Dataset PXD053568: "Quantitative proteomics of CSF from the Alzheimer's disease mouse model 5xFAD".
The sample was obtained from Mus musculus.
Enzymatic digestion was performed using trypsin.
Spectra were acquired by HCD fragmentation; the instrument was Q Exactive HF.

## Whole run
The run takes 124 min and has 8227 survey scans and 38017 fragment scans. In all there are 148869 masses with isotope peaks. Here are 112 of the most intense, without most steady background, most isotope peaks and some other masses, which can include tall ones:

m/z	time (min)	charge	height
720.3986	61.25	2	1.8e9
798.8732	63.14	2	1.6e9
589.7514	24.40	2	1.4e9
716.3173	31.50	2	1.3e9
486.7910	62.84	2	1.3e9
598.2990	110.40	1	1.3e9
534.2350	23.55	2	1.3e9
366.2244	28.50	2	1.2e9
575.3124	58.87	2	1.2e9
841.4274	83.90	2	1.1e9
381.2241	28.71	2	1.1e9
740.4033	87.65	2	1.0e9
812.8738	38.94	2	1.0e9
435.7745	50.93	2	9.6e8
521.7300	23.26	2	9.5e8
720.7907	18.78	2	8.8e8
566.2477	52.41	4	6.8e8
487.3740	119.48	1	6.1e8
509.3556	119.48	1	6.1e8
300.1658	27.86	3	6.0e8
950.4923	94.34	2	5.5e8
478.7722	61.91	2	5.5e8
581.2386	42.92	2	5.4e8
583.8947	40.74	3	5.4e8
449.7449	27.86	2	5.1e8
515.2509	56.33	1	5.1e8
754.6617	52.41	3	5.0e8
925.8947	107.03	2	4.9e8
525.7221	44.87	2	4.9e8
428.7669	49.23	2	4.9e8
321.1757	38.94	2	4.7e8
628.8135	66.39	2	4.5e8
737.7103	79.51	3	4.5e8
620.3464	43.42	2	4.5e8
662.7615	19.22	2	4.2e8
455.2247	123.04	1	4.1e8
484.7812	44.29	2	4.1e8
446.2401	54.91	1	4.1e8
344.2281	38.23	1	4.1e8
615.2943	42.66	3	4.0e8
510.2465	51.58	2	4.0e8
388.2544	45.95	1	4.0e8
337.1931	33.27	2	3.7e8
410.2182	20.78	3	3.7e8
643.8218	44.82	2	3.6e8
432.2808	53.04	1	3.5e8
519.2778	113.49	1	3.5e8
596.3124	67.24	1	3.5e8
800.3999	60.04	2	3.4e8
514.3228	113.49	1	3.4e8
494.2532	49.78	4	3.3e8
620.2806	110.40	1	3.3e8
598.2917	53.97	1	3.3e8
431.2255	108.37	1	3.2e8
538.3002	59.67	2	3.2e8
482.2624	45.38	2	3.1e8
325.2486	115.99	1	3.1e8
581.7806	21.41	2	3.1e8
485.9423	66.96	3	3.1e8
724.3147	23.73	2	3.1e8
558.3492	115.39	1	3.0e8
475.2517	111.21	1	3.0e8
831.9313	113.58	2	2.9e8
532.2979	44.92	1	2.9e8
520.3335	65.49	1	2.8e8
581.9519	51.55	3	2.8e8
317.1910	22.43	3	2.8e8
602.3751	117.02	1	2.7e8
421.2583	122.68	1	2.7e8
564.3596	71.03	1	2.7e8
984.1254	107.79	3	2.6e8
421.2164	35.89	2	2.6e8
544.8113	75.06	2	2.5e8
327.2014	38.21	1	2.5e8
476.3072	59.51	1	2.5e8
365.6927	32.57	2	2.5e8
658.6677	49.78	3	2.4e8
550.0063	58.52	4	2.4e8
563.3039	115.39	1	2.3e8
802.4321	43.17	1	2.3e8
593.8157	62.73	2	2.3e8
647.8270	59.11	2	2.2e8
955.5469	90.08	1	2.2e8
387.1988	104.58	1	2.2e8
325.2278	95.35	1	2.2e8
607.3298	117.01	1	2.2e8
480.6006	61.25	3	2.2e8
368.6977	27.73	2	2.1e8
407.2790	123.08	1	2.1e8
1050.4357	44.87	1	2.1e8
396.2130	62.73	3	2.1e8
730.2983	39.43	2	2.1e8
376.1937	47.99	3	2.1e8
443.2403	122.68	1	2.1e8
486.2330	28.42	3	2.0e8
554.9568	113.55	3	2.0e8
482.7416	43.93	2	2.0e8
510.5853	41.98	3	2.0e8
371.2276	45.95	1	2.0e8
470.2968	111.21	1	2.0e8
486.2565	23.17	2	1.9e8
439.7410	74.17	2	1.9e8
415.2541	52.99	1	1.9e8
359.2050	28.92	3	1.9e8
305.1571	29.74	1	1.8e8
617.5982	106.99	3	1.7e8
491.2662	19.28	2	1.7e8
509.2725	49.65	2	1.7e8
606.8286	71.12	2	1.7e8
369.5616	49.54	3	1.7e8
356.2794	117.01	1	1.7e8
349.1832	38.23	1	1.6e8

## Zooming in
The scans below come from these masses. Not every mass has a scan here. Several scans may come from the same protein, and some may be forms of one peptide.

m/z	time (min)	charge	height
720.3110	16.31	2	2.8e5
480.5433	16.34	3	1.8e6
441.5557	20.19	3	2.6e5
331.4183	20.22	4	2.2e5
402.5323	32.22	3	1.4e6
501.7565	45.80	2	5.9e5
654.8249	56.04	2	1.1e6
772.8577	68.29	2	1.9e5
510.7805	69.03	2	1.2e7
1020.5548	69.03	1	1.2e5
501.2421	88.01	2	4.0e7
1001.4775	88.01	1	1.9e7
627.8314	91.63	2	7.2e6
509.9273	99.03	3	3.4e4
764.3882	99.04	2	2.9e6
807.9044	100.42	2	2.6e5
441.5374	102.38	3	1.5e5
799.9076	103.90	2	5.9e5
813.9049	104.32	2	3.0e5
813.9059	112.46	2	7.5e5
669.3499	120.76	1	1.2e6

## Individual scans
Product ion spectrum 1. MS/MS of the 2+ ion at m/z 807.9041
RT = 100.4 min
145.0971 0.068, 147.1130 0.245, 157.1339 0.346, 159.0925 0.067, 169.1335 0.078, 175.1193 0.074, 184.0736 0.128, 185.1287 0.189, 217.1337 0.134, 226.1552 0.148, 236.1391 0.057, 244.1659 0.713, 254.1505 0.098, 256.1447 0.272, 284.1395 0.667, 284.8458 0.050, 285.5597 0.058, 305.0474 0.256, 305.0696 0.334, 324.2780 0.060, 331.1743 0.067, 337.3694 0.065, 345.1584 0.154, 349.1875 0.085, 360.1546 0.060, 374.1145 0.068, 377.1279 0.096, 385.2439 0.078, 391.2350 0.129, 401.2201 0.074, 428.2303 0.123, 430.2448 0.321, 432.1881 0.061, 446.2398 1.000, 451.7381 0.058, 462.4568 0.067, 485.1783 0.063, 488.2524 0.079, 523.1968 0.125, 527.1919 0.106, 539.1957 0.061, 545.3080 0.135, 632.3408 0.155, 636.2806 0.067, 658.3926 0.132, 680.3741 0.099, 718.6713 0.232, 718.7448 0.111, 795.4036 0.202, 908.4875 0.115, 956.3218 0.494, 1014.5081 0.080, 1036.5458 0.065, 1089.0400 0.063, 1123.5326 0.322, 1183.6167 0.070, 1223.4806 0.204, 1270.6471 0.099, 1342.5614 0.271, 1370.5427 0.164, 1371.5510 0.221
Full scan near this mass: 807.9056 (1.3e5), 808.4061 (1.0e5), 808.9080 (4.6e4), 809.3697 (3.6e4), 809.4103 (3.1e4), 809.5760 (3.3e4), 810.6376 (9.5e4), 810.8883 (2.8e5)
Peptide candidates:
1. ALC(cam)SFQIYSVPW(ox)K	likely
Marked peaks: 147.1130 -> y1+ | 349.1875 -> y2+ | 446.2398 -> y3+ | 545.3080 -> y4+ | 632.3408 -> y5+ | 795.4036 -> y6+ | 908.4875 -> y7+ | 1036.5458 -> y8+ | 1183.6167 -> y9+ | 1270.6471 -> y10+ | 185.1287 -> b2+ | 345.1584 -> b3+ | 432.1881 -> b4+ | 331.1743 -> y2-H2O+ | 428.2303 -> y3-H2O+ | 157.1339 -> a2+ | 523.1968 -> internal C(cam)SFQ | 159.0925 -> immonium W

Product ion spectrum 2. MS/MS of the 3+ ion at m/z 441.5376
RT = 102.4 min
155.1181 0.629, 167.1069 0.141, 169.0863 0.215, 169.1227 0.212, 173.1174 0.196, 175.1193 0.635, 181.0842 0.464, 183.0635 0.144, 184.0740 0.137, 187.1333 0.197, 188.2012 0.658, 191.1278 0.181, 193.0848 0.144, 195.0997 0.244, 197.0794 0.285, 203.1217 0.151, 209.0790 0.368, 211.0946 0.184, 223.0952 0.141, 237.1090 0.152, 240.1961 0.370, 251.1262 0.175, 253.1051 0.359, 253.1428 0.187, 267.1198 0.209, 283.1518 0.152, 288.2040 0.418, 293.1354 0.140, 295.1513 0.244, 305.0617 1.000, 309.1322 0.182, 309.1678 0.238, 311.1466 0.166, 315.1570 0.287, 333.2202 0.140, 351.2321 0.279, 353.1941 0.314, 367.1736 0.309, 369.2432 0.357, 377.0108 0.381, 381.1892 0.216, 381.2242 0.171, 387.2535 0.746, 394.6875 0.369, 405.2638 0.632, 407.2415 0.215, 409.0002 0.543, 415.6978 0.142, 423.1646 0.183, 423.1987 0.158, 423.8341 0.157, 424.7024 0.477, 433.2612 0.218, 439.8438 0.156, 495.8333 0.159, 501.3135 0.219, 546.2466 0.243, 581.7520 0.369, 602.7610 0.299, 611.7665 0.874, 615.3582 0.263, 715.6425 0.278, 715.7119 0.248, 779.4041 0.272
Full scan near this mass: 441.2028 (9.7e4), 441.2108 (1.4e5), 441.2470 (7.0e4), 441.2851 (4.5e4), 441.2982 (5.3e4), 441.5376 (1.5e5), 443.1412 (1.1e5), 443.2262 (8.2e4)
Peptide candidates: no reliable match

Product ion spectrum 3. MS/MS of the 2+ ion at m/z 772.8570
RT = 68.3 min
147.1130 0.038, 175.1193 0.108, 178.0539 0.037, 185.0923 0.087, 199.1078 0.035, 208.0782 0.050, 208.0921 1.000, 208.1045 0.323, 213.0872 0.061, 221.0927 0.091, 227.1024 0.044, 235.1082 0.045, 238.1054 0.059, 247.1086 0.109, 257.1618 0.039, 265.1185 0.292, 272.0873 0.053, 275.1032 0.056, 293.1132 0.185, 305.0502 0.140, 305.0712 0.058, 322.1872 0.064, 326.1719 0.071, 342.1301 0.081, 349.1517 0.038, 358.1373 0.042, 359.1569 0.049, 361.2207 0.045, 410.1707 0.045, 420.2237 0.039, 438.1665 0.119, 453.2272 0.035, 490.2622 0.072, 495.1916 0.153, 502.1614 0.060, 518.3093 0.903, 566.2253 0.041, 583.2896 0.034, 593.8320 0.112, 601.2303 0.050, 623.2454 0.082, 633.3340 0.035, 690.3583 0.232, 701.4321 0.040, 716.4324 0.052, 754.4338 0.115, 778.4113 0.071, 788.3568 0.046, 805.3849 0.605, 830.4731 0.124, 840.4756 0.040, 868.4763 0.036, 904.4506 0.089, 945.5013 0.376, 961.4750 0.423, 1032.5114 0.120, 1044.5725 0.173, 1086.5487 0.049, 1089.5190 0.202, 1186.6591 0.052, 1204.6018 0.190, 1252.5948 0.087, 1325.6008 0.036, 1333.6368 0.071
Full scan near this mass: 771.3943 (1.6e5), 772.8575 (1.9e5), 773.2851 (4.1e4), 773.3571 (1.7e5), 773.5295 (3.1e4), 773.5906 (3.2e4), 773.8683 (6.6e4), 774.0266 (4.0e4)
Peptide candidates:
1. EYYGAGVN(deam)GDPVFR	confident
Marked peaks: 175.1193 -> y1+ | 322.1872 -> y2+ | 518.3093 -> y4+ | 633.3340 -> y5+ | 690.3583 -> y6+ | 805.3849 -> y7+ | 904.4506 -> y8+ | 961.4750 -> y9+ | 1032.5114 -> y10+ | 1252.5948 -> y12+ | 293.1132 -> b2+ | 788.3568 -> y7-NH3+ | 275.1032 -> b2-H2O+ | 438.1665 -> b3-H2O+ | 495.1916 -> b4-H2O+ | 566.2253 -> b5-H2O+ | 623.2454 -> b6-H2O+ | 265.1185 -> a2+ | 185.0923 -> internal DP-CO | 213.0872 -> internal DP | 221.0927 -> internal YG | 349.1517 -> internal YGAG

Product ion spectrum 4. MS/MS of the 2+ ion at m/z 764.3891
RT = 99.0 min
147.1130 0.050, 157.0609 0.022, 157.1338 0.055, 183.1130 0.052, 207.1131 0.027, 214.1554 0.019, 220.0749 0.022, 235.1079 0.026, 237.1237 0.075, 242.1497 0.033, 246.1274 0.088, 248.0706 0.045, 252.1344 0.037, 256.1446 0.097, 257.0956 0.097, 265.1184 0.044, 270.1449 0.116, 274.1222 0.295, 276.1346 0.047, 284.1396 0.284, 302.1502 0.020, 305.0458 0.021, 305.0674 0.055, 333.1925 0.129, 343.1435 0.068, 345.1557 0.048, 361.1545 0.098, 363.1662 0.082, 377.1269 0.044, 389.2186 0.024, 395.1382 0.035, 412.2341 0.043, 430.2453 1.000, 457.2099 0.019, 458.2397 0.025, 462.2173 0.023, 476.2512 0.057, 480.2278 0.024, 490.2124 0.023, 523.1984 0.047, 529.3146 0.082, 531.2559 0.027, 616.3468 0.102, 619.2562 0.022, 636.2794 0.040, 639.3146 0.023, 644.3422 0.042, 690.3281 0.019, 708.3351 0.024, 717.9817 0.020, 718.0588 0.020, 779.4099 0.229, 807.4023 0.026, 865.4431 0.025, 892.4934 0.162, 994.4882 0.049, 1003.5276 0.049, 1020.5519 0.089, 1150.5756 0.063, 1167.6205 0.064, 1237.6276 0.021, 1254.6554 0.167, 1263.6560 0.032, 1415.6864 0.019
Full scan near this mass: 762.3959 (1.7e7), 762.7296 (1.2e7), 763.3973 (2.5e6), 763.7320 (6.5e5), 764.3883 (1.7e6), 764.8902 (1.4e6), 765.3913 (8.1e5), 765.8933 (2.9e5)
Peptide candidates:
1. LC(cam)SFQIYSVPWK	confident
Marked peaks: 147.1130 -> y1+ | 333.1925 -> y2+ | 430.2453 -> y3+ | 529.3146 -> y4+ | 616.3468 -> y5+ | 779.4099 -> y6+ | 892.4934 -> y7+ | 1020.5519 -> y8+ | 1167.6205 -> y9+ | 1254.6554 -> y10+ | 274.1222 -> b2+ | 361.1545 -> b3+ | 636.2794 -> b5+ | 412.2341 -> y3-H2O+ | 1003.5276 -> y8-NH3+ | 1237.6276 -> y10-NH3+ | 343.1435 -> b3-H2O+ | 490.2124 -> b4-H2O+ | 619.2562 -> b5-NH3+ | 246.1274 -> a2+ | 207.1131 -> internal SF-CO | 214.1554 -> internal QI-CO | 220.0749 -> internal C(cam)S-CO | 235.1079 -> internal SF | 242.1497 -> internal QI | 248.0706 -> internal C(cam)S | 256.1446 -> internal PW-CO | 276.1346 -> internal FQ | 284.1396 -> internal PW | 345.1557 -> internal SFQ-H2O | 363.1662 -> internal SFQ | 377.1269 -> internal C(cam)SF-H2O | 389.2186 -> internal FQI | 395.1382 -> internal C(cam)SF | 476.2512 -> internal SFQI | 523.1984 -> internal C(cam)SFQ

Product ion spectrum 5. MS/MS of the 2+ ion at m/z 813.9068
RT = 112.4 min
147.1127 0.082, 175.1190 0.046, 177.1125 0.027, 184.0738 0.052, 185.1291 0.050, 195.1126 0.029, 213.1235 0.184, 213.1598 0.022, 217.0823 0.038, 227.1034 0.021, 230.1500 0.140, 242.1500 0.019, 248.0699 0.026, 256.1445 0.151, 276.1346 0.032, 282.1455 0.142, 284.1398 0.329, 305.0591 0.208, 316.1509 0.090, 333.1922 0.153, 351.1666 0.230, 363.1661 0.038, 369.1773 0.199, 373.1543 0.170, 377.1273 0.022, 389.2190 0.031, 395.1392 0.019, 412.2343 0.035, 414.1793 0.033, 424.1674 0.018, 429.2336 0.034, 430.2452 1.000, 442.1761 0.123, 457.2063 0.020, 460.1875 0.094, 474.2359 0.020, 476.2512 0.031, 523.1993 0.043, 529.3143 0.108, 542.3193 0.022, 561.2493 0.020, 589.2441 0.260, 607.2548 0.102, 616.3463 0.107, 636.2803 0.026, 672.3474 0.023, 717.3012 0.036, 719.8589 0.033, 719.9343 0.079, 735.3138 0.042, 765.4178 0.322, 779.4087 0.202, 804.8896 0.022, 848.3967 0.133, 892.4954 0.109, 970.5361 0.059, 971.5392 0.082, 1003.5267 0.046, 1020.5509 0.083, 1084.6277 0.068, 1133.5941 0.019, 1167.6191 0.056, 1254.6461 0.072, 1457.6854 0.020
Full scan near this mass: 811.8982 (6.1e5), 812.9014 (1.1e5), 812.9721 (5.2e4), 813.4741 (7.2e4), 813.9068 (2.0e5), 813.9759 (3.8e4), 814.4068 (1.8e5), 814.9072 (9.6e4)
Against scan 4, the neutral mass is about 99.04 Da heavier. The peaks in common include scan 4's y3+, y4+, y5+, y6+, y7+, y8+, y9+ and y10+. Moved by the same mass: that scan's b2+ to 373.1543 (b3+ here), b3+ to 460.1875 (b4+ here), b5+ to 735.3138 (b6+ here).
Peptide candidates:
1. (fo)-ALC(cam)SFQIYSVPWK	probable
Marked peaks: 147.1127 -> y1+ | 333.1922 -> y2+ | 430.2452 -> y3+ | 529.3143 -> y4+ | 616.3463 -> y5+ | 779.4087 -> y6+ | 892.4954 -> y7+ | 1020.5509 -> y8+ | 1167.6191 -> y9+ | 1254.6461 -> y10+ | 213.1235 -> b2+ | 373.1543 -> b3+ | 460.1875 -> b4+ | 607.2548 -> b5+ | 735.3138 -> b6+ | 848.3967 -> b7+ | 412.2343 -> y3-H2O+ | 1003.5267 -> y8-NH3+ | 195.1126 -> b2-H2O+ | 442.1761 -> b4-H2O+ | 589.2441 -> b5-H2O+ | 717.3012 -> b6-H2O+ | 185.1291 -> a2+ | 242.1500 -> internal QI | 248.0699 -> internal C(cam)S | 256.1445 -> internal PW-CO | 276.1346 -> internal FQ | 284.1398 -> internal PW | 363.1661 -> internal SFQ | 377.1273 -> internal C(cam)SF-H2O | 389.2190 -> internal FQI | 395.1392 -> internal C(cam)SF | 476.2512 -> internal SFQI | 523.1993 -> internal C(cam)SFQ

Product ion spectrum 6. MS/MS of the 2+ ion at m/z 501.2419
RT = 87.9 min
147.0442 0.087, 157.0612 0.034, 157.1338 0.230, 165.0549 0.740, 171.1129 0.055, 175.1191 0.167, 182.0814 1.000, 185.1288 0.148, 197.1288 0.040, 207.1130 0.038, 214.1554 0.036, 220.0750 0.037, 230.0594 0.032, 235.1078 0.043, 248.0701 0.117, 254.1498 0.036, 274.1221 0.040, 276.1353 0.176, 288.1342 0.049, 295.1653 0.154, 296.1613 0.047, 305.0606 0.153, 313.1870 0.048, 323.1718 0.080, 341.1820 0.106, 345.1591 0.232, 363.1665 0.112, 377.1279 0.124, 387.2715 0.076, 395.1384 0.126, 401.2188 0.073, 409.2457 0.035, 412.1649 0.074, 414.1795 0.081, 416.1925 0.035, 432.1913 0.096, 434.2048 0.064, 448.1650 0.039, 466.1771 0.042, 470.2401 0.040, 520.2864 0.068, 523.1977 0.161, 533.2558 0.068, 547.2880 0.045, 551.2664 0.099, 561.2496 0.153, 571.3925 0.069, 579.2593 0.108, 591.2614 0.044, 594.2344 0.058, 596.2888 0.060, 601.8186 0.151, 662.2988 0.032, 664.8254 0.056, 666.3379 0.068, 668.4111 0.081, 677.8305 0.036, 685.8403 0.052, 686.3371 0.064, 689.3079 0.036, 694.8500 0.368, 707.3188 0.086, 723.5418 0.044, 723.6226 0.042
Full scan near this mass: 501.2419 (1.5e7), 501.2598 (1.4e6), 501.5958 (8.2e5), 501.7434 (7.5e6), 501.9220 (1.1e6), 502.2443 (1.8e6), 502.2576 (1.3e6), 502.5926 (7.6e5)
Peptide candidates:
1. ALC(cam)SFQIY	confident
Marked peaks: 182.0814 -> y1+ | 295.1653 -> y2+ | 185.1288 -> b2+ | 345.1591 -> b3+ | 432.1913 -> b4+ | 579.2593 -> b5+ | 707.3188 -> b6+ | 414.1795 -> b4-H2O+ | 561.2496 -> b5-H2O+ | 689.3079 -> b6-H2O+ | 157.1338 -> a2+ | 551.2664 -> a5+ | 363.1665 -> internal SFQ | 377.1279 -> internal C(cam)SF-H2O | 395.1384 -> internal C(cam)SF | 523.1977 -> internal C(cam)SFQ

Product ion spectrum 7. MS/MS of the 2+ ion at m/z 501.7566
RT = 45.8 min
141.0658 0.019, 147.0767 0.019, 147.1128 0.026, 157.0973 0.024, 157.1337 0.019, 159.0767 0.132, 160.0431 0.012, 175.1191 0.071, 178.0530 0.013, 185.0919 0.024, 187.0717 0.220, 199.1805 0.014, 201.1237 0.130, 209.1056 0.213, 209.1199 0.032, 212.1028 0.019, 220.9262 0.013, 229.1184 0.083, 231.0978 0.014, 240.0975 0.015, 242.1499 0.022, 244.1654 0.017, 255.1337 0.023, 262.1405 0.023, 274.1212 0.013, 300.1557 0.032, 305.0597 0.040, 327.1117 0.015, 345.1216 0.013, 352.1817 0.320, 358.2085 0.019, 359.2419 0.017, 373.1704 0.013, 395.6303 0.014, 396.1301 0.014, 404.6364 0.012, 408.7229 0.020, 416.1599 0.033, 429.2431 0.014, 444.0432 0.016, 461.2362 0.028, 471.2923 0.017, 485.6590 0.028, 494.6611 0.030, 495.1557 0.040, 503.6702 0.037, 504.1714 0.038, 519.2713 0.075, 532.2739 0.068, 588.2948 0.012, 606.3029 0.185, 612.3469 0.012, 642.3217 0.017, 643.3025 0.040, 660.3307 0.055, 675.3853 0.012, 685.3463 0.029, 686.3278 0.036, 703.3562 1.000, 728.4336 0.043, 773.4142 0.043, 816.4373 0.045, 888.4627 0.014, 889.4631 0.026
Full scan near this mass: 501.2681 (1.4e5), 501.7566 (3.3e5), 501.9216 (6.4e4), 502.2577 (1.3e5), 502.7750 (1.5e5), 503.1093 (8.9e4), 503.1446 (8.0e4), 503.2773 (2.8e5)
Peptide candidates:
1. DALPSC(cam)AIR	confident
Marked peaks: 175.1191 -> y1+ | 359.2419 -> y3+ | 519.2713 -> y4+ | 606.3029 -> y5+ | 703.3562 -> y6+ | 352.1817 -> y6++ | 816.4373 -> y7+ | 408.7229 -> y7++ | 187.0717 -> b2+ | 300.1557 -> b3+ | 588.2948 -> y5-H2O+ | 685.3463 -> y6-H2O+ | 686.3278 -> y6-NH3+ | 159.0767 -> a2+ | 157.0973 -> internal PS-CO | 185.0919 -> internal PS | 327.1117 -> internal PSC(cam)-H2O | 345.1216 -> internal PSC(cam) | 416.1599 -> internal PSC(cam)A

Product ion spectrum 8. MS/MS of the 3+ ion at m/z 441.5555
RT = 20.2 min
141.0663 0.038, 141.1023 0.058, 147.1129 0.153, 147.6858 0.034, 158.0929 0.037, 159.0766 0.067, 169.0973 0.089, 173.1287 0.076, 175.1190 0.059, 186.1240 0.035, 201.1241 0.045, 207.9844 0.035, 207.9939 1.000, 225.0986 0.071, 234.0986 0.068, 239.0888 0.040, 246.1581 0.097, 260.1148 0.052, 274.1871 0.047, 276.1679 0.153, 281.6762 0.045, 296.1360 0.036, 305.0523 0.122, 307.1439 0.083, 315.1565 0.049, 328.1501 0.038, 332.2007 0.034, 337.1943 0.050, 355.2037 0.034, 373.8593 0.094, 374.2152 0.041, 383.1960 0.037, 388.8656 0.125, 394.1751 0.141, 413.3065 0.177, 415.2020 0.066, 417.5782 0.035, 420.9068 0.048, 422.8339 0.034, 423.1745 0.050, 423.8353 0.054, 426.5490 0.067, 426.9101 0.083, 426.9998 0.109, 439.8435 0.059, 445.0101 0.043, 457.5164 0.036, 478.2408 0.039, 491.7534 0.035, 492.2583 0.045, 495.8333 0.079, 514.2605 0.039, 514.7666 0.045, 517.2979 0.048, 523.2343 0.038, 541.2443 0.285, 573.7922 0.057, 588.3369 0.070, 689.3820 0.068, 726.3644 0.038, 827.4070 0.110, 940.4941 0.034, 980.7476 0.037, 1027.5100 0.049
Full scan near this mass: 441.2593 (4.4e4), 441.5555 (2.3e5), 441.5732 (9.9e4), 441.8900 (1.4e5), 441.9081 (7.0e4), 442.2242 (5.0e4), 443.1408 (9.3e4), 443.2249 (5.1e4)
Peptide candidates:
1. GTHSLTK(cam)FSC(cam)K	probable
Marked peaks: 147.1129 -> y1+ | 307.1439 -> y2+ | 394.1751 -> y3+ | 541.2443 -> y4+ | 726.3644 -> y5+ | 827.4070 -> y6+ | 940.4941 -> y7+ | 514.2605 -> y8++ | 388.8656 -> y9+++ | 159.0766 -> b2+ | 296.1360 -> b3+ | 523.2343 -> y4-H2O+ | 573.7922 -> y9-H2O++ | 141.0663 -> b2-H2O+ | 478.2408 -> b5-H2O+ | 383.1960 -> b7-NH3++ | 514.7666 -> y8++ M+1

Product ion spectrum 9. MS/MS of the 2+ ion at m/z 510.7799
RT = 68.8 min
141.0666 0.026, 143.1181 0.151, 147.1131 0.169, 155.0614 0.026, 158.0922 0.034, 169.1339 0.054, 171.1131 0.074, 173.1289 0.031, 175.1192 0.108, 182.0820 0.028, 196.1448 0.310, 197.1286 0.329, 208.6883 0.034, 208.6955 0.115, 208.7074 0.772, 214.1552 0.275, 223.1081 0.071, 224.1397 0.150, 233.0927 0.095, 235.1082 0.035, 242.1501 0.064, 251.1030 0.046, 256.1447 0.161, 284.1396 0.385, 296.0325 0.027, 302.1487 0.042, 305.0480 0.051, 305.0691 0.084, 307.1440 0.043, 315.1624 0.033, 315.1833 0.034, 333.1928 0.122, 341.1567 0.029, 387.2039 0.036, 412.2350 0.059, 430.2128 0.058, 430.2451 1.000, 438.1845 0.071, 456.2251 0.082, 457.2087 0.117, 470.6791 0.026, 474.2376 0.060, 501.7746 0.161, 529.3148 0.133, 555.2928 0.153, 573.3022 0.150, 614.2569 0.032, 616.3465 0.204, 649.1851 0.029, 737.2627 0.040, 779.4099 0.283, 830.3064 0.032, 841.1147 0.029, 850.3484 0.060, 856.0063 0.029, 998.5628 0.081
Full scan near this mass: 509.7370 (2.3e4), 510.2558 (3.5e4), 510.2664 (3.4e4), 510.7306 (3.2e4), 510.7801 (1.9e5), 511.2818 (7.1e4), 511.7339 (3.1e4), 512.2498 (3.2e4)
Against scan 4, the neutral mass is about 507.22 Da lighter. The peaks in common include scan 4's y1+, y2+, y3+, y4+, y5+ and y6+.
Peptide candidates:
1. QIYSVPWK	confident
Marked peaks: 147.1131 -> y1+ | 333.1928 -> y2+ | 430.2451 -> y3+ | 529.3148 -> y4+ | 616.3465 -> y5+ | 779.4099 -> y6+ | 242.1501 -> b2+ | 315.1833 -> y2-H2O+ | 412.2350 -> y3-H2O+ | 224.1397 -> b2-H2O+ | 387.2039 -> b3-H2O+ | 474.2376 -> b4-H2O+ | 573.3022 -> b5-H2O+ | 214.1552 -> a2+ | 501.7746 -> p-H2O++ | 169.1339 -> internal VP-CO | 197.1286 -> internal VP | 223.1081 -> internal YS-CO | 233.0927 -> internal YS-H2O | 251.1030 -> internal YS | 256.1447 -> internal PW-CO | 284.1396 -> internal PW

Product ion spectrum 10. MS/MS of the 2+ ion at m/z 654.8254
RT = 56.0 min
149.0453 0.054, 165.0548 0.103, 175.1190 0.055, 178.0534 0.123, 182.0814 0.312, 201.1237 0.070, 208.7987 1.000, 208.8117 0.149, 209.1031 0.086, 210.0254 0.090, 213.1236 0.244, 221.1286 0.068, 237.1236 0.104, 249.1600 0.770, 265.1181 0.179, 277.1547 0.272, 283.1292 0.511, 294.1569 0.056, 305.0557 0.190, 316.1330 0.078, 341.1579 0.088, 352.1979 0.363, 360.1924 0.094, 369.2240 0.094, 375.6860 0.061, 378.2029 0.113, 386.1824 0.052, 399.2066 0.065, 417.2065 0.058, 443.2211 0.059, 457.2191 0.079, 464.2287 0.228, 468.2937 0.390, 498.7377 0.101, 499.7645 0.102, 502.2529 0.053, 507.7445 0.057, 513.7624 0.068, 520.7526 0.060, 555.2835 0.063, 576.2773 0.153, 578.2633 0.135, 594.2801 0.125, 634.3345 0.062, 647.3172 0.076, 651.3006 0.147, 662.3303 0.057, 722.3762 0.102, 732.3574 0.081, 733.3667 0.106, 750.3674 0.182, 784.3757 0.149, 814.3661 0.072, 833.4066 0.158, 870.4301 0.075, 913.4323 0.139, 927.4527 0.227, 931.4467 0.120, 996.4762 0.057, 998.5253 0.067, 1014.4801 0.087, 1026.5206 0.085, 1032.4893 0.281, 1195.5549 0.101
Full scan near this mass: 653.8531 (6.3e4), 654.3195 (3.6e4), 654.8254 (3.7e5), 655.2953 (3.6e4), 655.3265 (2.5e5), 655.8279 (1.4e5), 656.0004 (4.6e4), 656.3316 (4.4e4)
Peptide candidates: no peptide assigned

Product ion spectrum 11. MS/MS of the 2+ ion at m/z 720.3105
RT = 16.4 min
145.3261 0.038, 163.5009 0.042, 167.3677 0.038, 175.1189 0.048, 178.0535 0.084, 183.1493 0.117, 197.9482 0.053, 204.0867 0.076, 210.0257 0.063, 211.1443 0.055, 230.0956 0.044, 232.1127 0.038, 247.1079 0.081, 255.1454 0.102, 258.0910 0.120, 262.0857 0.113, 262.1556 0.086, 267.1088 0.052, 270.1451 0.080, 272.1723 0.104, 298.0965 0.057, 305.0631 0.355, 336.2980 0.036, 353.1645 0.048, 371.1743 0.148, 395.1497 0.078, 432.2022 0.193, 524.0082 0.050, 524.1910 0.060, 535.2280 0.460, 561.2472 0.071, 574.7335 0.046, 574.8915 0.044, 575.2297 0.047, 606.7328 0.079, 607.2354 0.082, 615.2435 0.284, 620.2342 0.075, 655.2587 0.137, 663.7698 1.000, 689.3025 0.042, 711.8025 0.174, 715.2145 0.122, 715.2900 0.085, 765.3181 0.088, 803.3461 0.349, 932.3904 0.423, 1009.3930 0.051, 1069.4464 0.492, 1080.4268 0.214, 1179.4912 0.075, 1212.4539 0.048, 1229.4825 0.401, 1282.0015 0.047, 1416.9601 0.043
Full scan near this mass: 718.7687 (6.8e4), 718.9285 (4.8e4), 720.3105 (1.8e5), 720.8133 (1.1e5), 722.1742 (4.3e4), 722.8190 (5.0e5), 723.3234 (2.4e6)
Peptide candidates:
1. LPC(cam)HENQEC(cam)PR	confident
Marked peaks: 175.1189 -> y1+ | 272.1723 -> y2+ | 432.2022 -> y3+ | 561.2472 -> y4+ | 689.3025 -> y5+ | 803.3461 -> y6+ | 932.3904 -> y7+ | 1069.4464 -> y8+ | 535.2280 -> y8++ | 1229.4825 -> y9+ | 615.2435 -> y9++ | 663.7698 -> y10++ | 211.1443 -> b2+ | 371.1743 -> b3+ | 255.1454 -> y2-NH3+ | 1212.4539 -> y9-NH3+ | 606.7328 -> y9-NH3++ | 655.2587 -> y10-NH3++ | 353.1645 -> b3-H2O+ | 183.1493 -> a2+ | 711.8025 -> p-NH3++ | 230.0956 -> internal PC(cam)-CO | 258.0910 -> internal PC(cam) | 267.1088 -> internal HE | 298.0965 -> internal C(cam)H | 395.1497 -> internal PC(cam)H | 524.1910 -> internal PC(cam)HE | 607.2354 -> y9-NH3++ M+1

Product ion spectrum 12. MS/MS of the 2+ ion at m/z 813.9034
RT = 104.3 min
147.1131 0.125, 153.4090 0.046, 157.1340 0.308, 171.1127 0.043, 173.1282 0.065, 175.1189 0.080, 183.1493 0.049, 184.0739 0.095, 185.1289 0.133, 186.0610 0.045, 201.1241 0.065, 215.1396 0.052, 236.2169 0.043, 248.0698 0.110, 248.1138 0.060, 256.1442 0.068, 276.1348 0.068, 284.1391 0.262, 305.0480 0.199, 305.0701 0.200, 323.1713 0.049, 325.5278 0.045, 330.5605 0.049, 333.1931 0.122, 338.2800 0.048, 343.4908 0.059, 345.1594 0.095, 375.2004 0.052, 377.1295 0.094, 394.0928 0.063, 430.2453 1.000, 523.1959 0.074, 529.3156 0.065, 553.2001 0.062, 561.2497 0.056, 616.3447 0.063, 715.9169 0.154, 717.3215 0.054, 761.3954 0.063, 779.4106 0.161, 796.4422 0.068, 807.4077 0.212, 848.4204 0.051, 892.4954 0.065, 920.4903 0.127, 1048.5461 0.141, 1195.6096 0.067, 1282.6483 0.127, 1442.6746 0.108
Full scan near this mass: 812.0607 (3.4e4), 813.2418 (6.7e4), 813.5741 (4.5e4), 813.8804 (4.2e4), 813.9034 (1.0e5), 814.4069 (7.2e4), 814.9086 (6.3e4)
Peptide candidates: no reliable match

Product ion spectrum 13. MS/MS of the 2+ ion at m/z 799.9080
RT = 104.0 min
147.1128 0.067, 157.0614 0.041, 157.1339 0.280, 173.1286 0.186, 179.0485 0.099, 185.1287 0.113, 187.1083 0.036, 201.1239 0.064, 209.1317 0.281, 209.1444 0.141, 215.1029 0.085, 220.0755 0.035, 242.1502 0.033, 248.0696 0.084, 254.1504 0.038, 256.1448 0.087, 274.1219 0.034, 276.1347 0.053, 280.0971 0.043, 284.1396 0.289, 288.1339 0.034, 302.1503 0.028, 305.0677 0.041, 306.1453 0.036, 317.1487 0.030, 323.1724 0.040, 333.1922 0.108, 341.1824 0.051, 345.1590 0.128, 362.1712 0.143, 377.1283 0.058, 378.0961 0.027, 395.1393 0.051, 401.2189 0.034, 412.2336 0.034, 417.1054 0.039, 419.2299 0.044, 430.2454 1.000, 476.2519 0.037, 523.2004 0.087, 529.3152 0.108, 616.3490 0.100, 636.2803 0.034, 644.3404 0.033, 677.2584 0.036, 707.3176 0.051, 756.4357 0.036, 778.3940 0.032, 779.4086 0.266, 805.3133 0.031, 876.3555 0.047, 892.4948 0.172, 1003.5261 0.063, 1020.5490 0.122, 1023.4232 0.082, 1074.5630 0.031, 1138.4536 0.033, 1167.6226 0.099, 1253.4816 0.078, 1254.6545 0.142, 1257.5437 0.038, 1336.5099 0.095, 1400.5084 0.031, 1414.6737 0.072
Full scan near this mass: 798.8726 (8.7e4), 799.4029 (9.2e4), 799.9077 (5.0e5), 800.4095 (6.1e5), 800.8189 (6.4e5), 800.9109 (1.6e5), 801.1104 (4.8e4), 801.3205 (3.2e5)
Compared with scan 5, this peptide measures about 28.00 Da lighter. Shared peaks include that scan's y3+, y4+, y5+, y6+, y7+, y8+, y9+ and y10+. Shifted by that mass: that scan's b2+ to 185.1287, b3+ to 345.1590, b6+ to 707.3176.
Peptide candidates:
1. ALC(cam)SFQIYSVPWK	confident
Marked peaks: 147.1128 -> y1+ | 333.1922 -> y2+ | 430.2454 -> y3+ | 529.3152 -> y4+ | 616.3490 -> y5+ | 779.4086 -> y6+ | 892.4948 -> y7+ | 1020.5490 -> y8+ | 1167.6226 -> y9+ | 1254.6545 -> y10+ | 1414.6737 -> y11+ | 185.1287 -> b2+ | 345.1590 -> b3+ | 707.3176 -> b6+ | 412.2336 -> y3-H2O+ | 1003.5261 -> y8-NH3+ | 157.1339 -> a2+ | 187.1083 -> internal SV | 220.0755 -> internal C(cam)S-CO | 242.1502 -> internal QI | 248.0696 -> internal C(cam)S | 256.1448 -> internal PW-CO | 274.1219 -> internal LC(cam) | 276.1347 -> internal FQ | 284.1396 -> internal PW | 377.1283 -> internal C(cam)SF-H2O | 395.1393 -> internal C(cam)SF | 476.2519 -> internal SFQI | 523.2004 -> internal C(cam)SFQ

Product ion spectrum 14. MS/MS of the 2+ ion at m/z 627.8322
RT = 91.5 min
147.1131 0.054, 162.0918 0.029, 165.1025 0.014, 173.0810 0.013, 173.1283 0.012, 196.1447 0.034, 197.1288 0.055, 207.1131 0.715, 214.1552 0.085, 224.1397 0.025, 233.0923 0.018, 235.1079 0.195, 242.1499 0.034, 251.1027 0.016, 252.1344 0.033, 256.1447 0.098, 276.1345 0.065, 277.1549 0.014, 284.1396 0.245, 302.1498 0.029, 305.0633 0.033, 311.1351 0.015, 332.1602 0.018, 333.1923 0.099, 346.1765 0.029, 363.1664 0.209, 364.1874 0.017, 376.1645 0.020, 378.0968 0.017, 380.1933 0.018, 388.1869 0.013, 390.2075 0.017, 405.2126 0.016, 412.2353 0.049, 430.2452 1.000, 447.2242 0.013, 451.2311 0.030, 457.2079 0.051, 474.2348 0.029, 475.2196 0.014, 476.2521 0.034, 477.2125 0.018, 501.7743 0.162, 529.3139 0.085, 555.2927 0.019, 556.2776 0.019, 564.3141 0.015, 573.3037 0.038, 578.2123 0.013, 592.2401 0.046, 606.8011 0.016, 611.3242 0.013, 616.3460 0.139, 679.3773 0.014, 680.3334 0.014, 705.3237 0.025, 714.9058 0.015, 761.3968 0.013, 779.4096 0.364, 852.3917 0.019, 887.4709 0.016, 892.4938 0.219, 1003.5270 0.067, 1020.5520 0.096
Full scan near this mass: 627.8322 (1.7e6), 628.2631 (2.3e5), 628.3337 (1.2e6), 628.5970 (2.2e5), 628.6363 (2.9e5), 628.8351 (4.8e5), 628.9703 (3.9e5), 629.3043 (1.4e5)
Compared with scan 9, this peptide measures about 234.10 Da heavier. Shared peaks include that scan's y1+, y2+, y3+, y4+, y5+ and y6+. Shifted by that mass: that scan's b2+ to 476.2521 (b4+ here).
Peptide candidates:
1. SFQIYSVPWK	confident
Marked peaks: 147.1131 -> y1+ | 333.1923 -> y2+ | 430.2452 -> y3+ | 529.3139 -> y4+ | 616.3460 -> y5+ | 779.4096 -> y6+ | 390.2075 -> y6++ | 892.4938 -> y7+ | 1020.5520 -> y8+ | 235.1079 -> b2+ | 363.1664 -> b3+ | 476.2521 -> b4+ | 412.2353 -> y3-H2O+ | 761.3968 -> y6-H2O+ | 1003.5270 -> y8-NH3+ | 501.7743 -> y8-H2O++ | 207.1131 -> a2+ | 197.1288 -> internal VP | 214.1552 -> internal QI-CO | 233.0923 -> internal YS-H2O | 242.1499 -> internal QI | 251.1027 -> internal YS | 256.1447 -> internal PW-CO | 276.1345 -> internal FQ | 277.1549 -> internal IY | 284.1396 -> internal PW | 346.1765 -> internal IYS-H2O | 364.1874 -> internal IYS | 405.2126 -> internal QIY | 447.2242 -> internal YSVP

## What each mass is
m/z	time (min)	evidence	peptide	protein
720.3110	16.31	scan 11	LPC(cam)HENQEC(cam)PR	Fbln1
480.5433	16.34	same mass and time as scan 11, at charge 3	LPC(cam)HENQEC(cam)PR	Fbln1
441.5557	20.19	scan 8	GTHSLTK(cam)FSC(cam)K	Cst3
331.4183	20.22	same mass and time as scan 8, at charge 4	GTHSLTK(cam)FSC(cam)K	Cst3
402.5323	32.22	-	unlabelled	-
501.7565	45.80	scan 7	DALPSC(cam)AIR	Pglyrp2
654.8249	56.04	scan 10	unlabelled	-
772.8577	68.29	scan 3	EYYGAGVN(deam)GDPVFR	Pglyrp2
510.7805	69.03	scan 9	QIYSVPWK	Cst3
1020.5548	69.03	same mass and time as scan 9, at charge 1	QIYSVPWK	Cst3
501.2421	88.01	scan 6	ALC(cam)SFQIY	Cst3
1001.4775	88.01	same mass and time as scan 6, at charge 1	ALC(cam)SFQIY	Cst3
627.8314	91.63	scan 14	SFQIYSVPWK	Cst3
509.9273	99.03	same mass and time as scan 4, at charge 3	LC(cam)SFQIYSVPWK	Cst3
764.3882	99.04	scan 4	LC(cam)SFQIYSVPWK	Cst3
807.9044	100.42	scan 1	ALC(cam)SFQIYSVPW(ox)K (uncertain)	Cst3, if the peptide is right
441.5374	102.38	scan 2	unlabelled	-
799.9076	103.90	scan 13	ALC(cam)SFQIYSVPWK	Cst3
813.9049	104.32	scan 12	unlabelled	-
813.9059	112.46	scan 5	(fo)-ALC(cam)SFQIYSVPWK	Cst3
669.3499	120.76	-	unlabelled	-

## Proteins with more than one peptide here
- Scans 3 and 7: 2 peptides of N-acetylmuramoyl-L-alanine amidase (Pglyrp2, Q8VCS0). These scans cover residues 282-295 and 481-489 of its 530 residues.
- Scans 4, 5, 6, 8, 9, 13 and 14: 6 peptides of Cystatin-C (Cst3, P21460). These scans cover residues 115-138 of its 140 residues. Scan 1 may belong here too.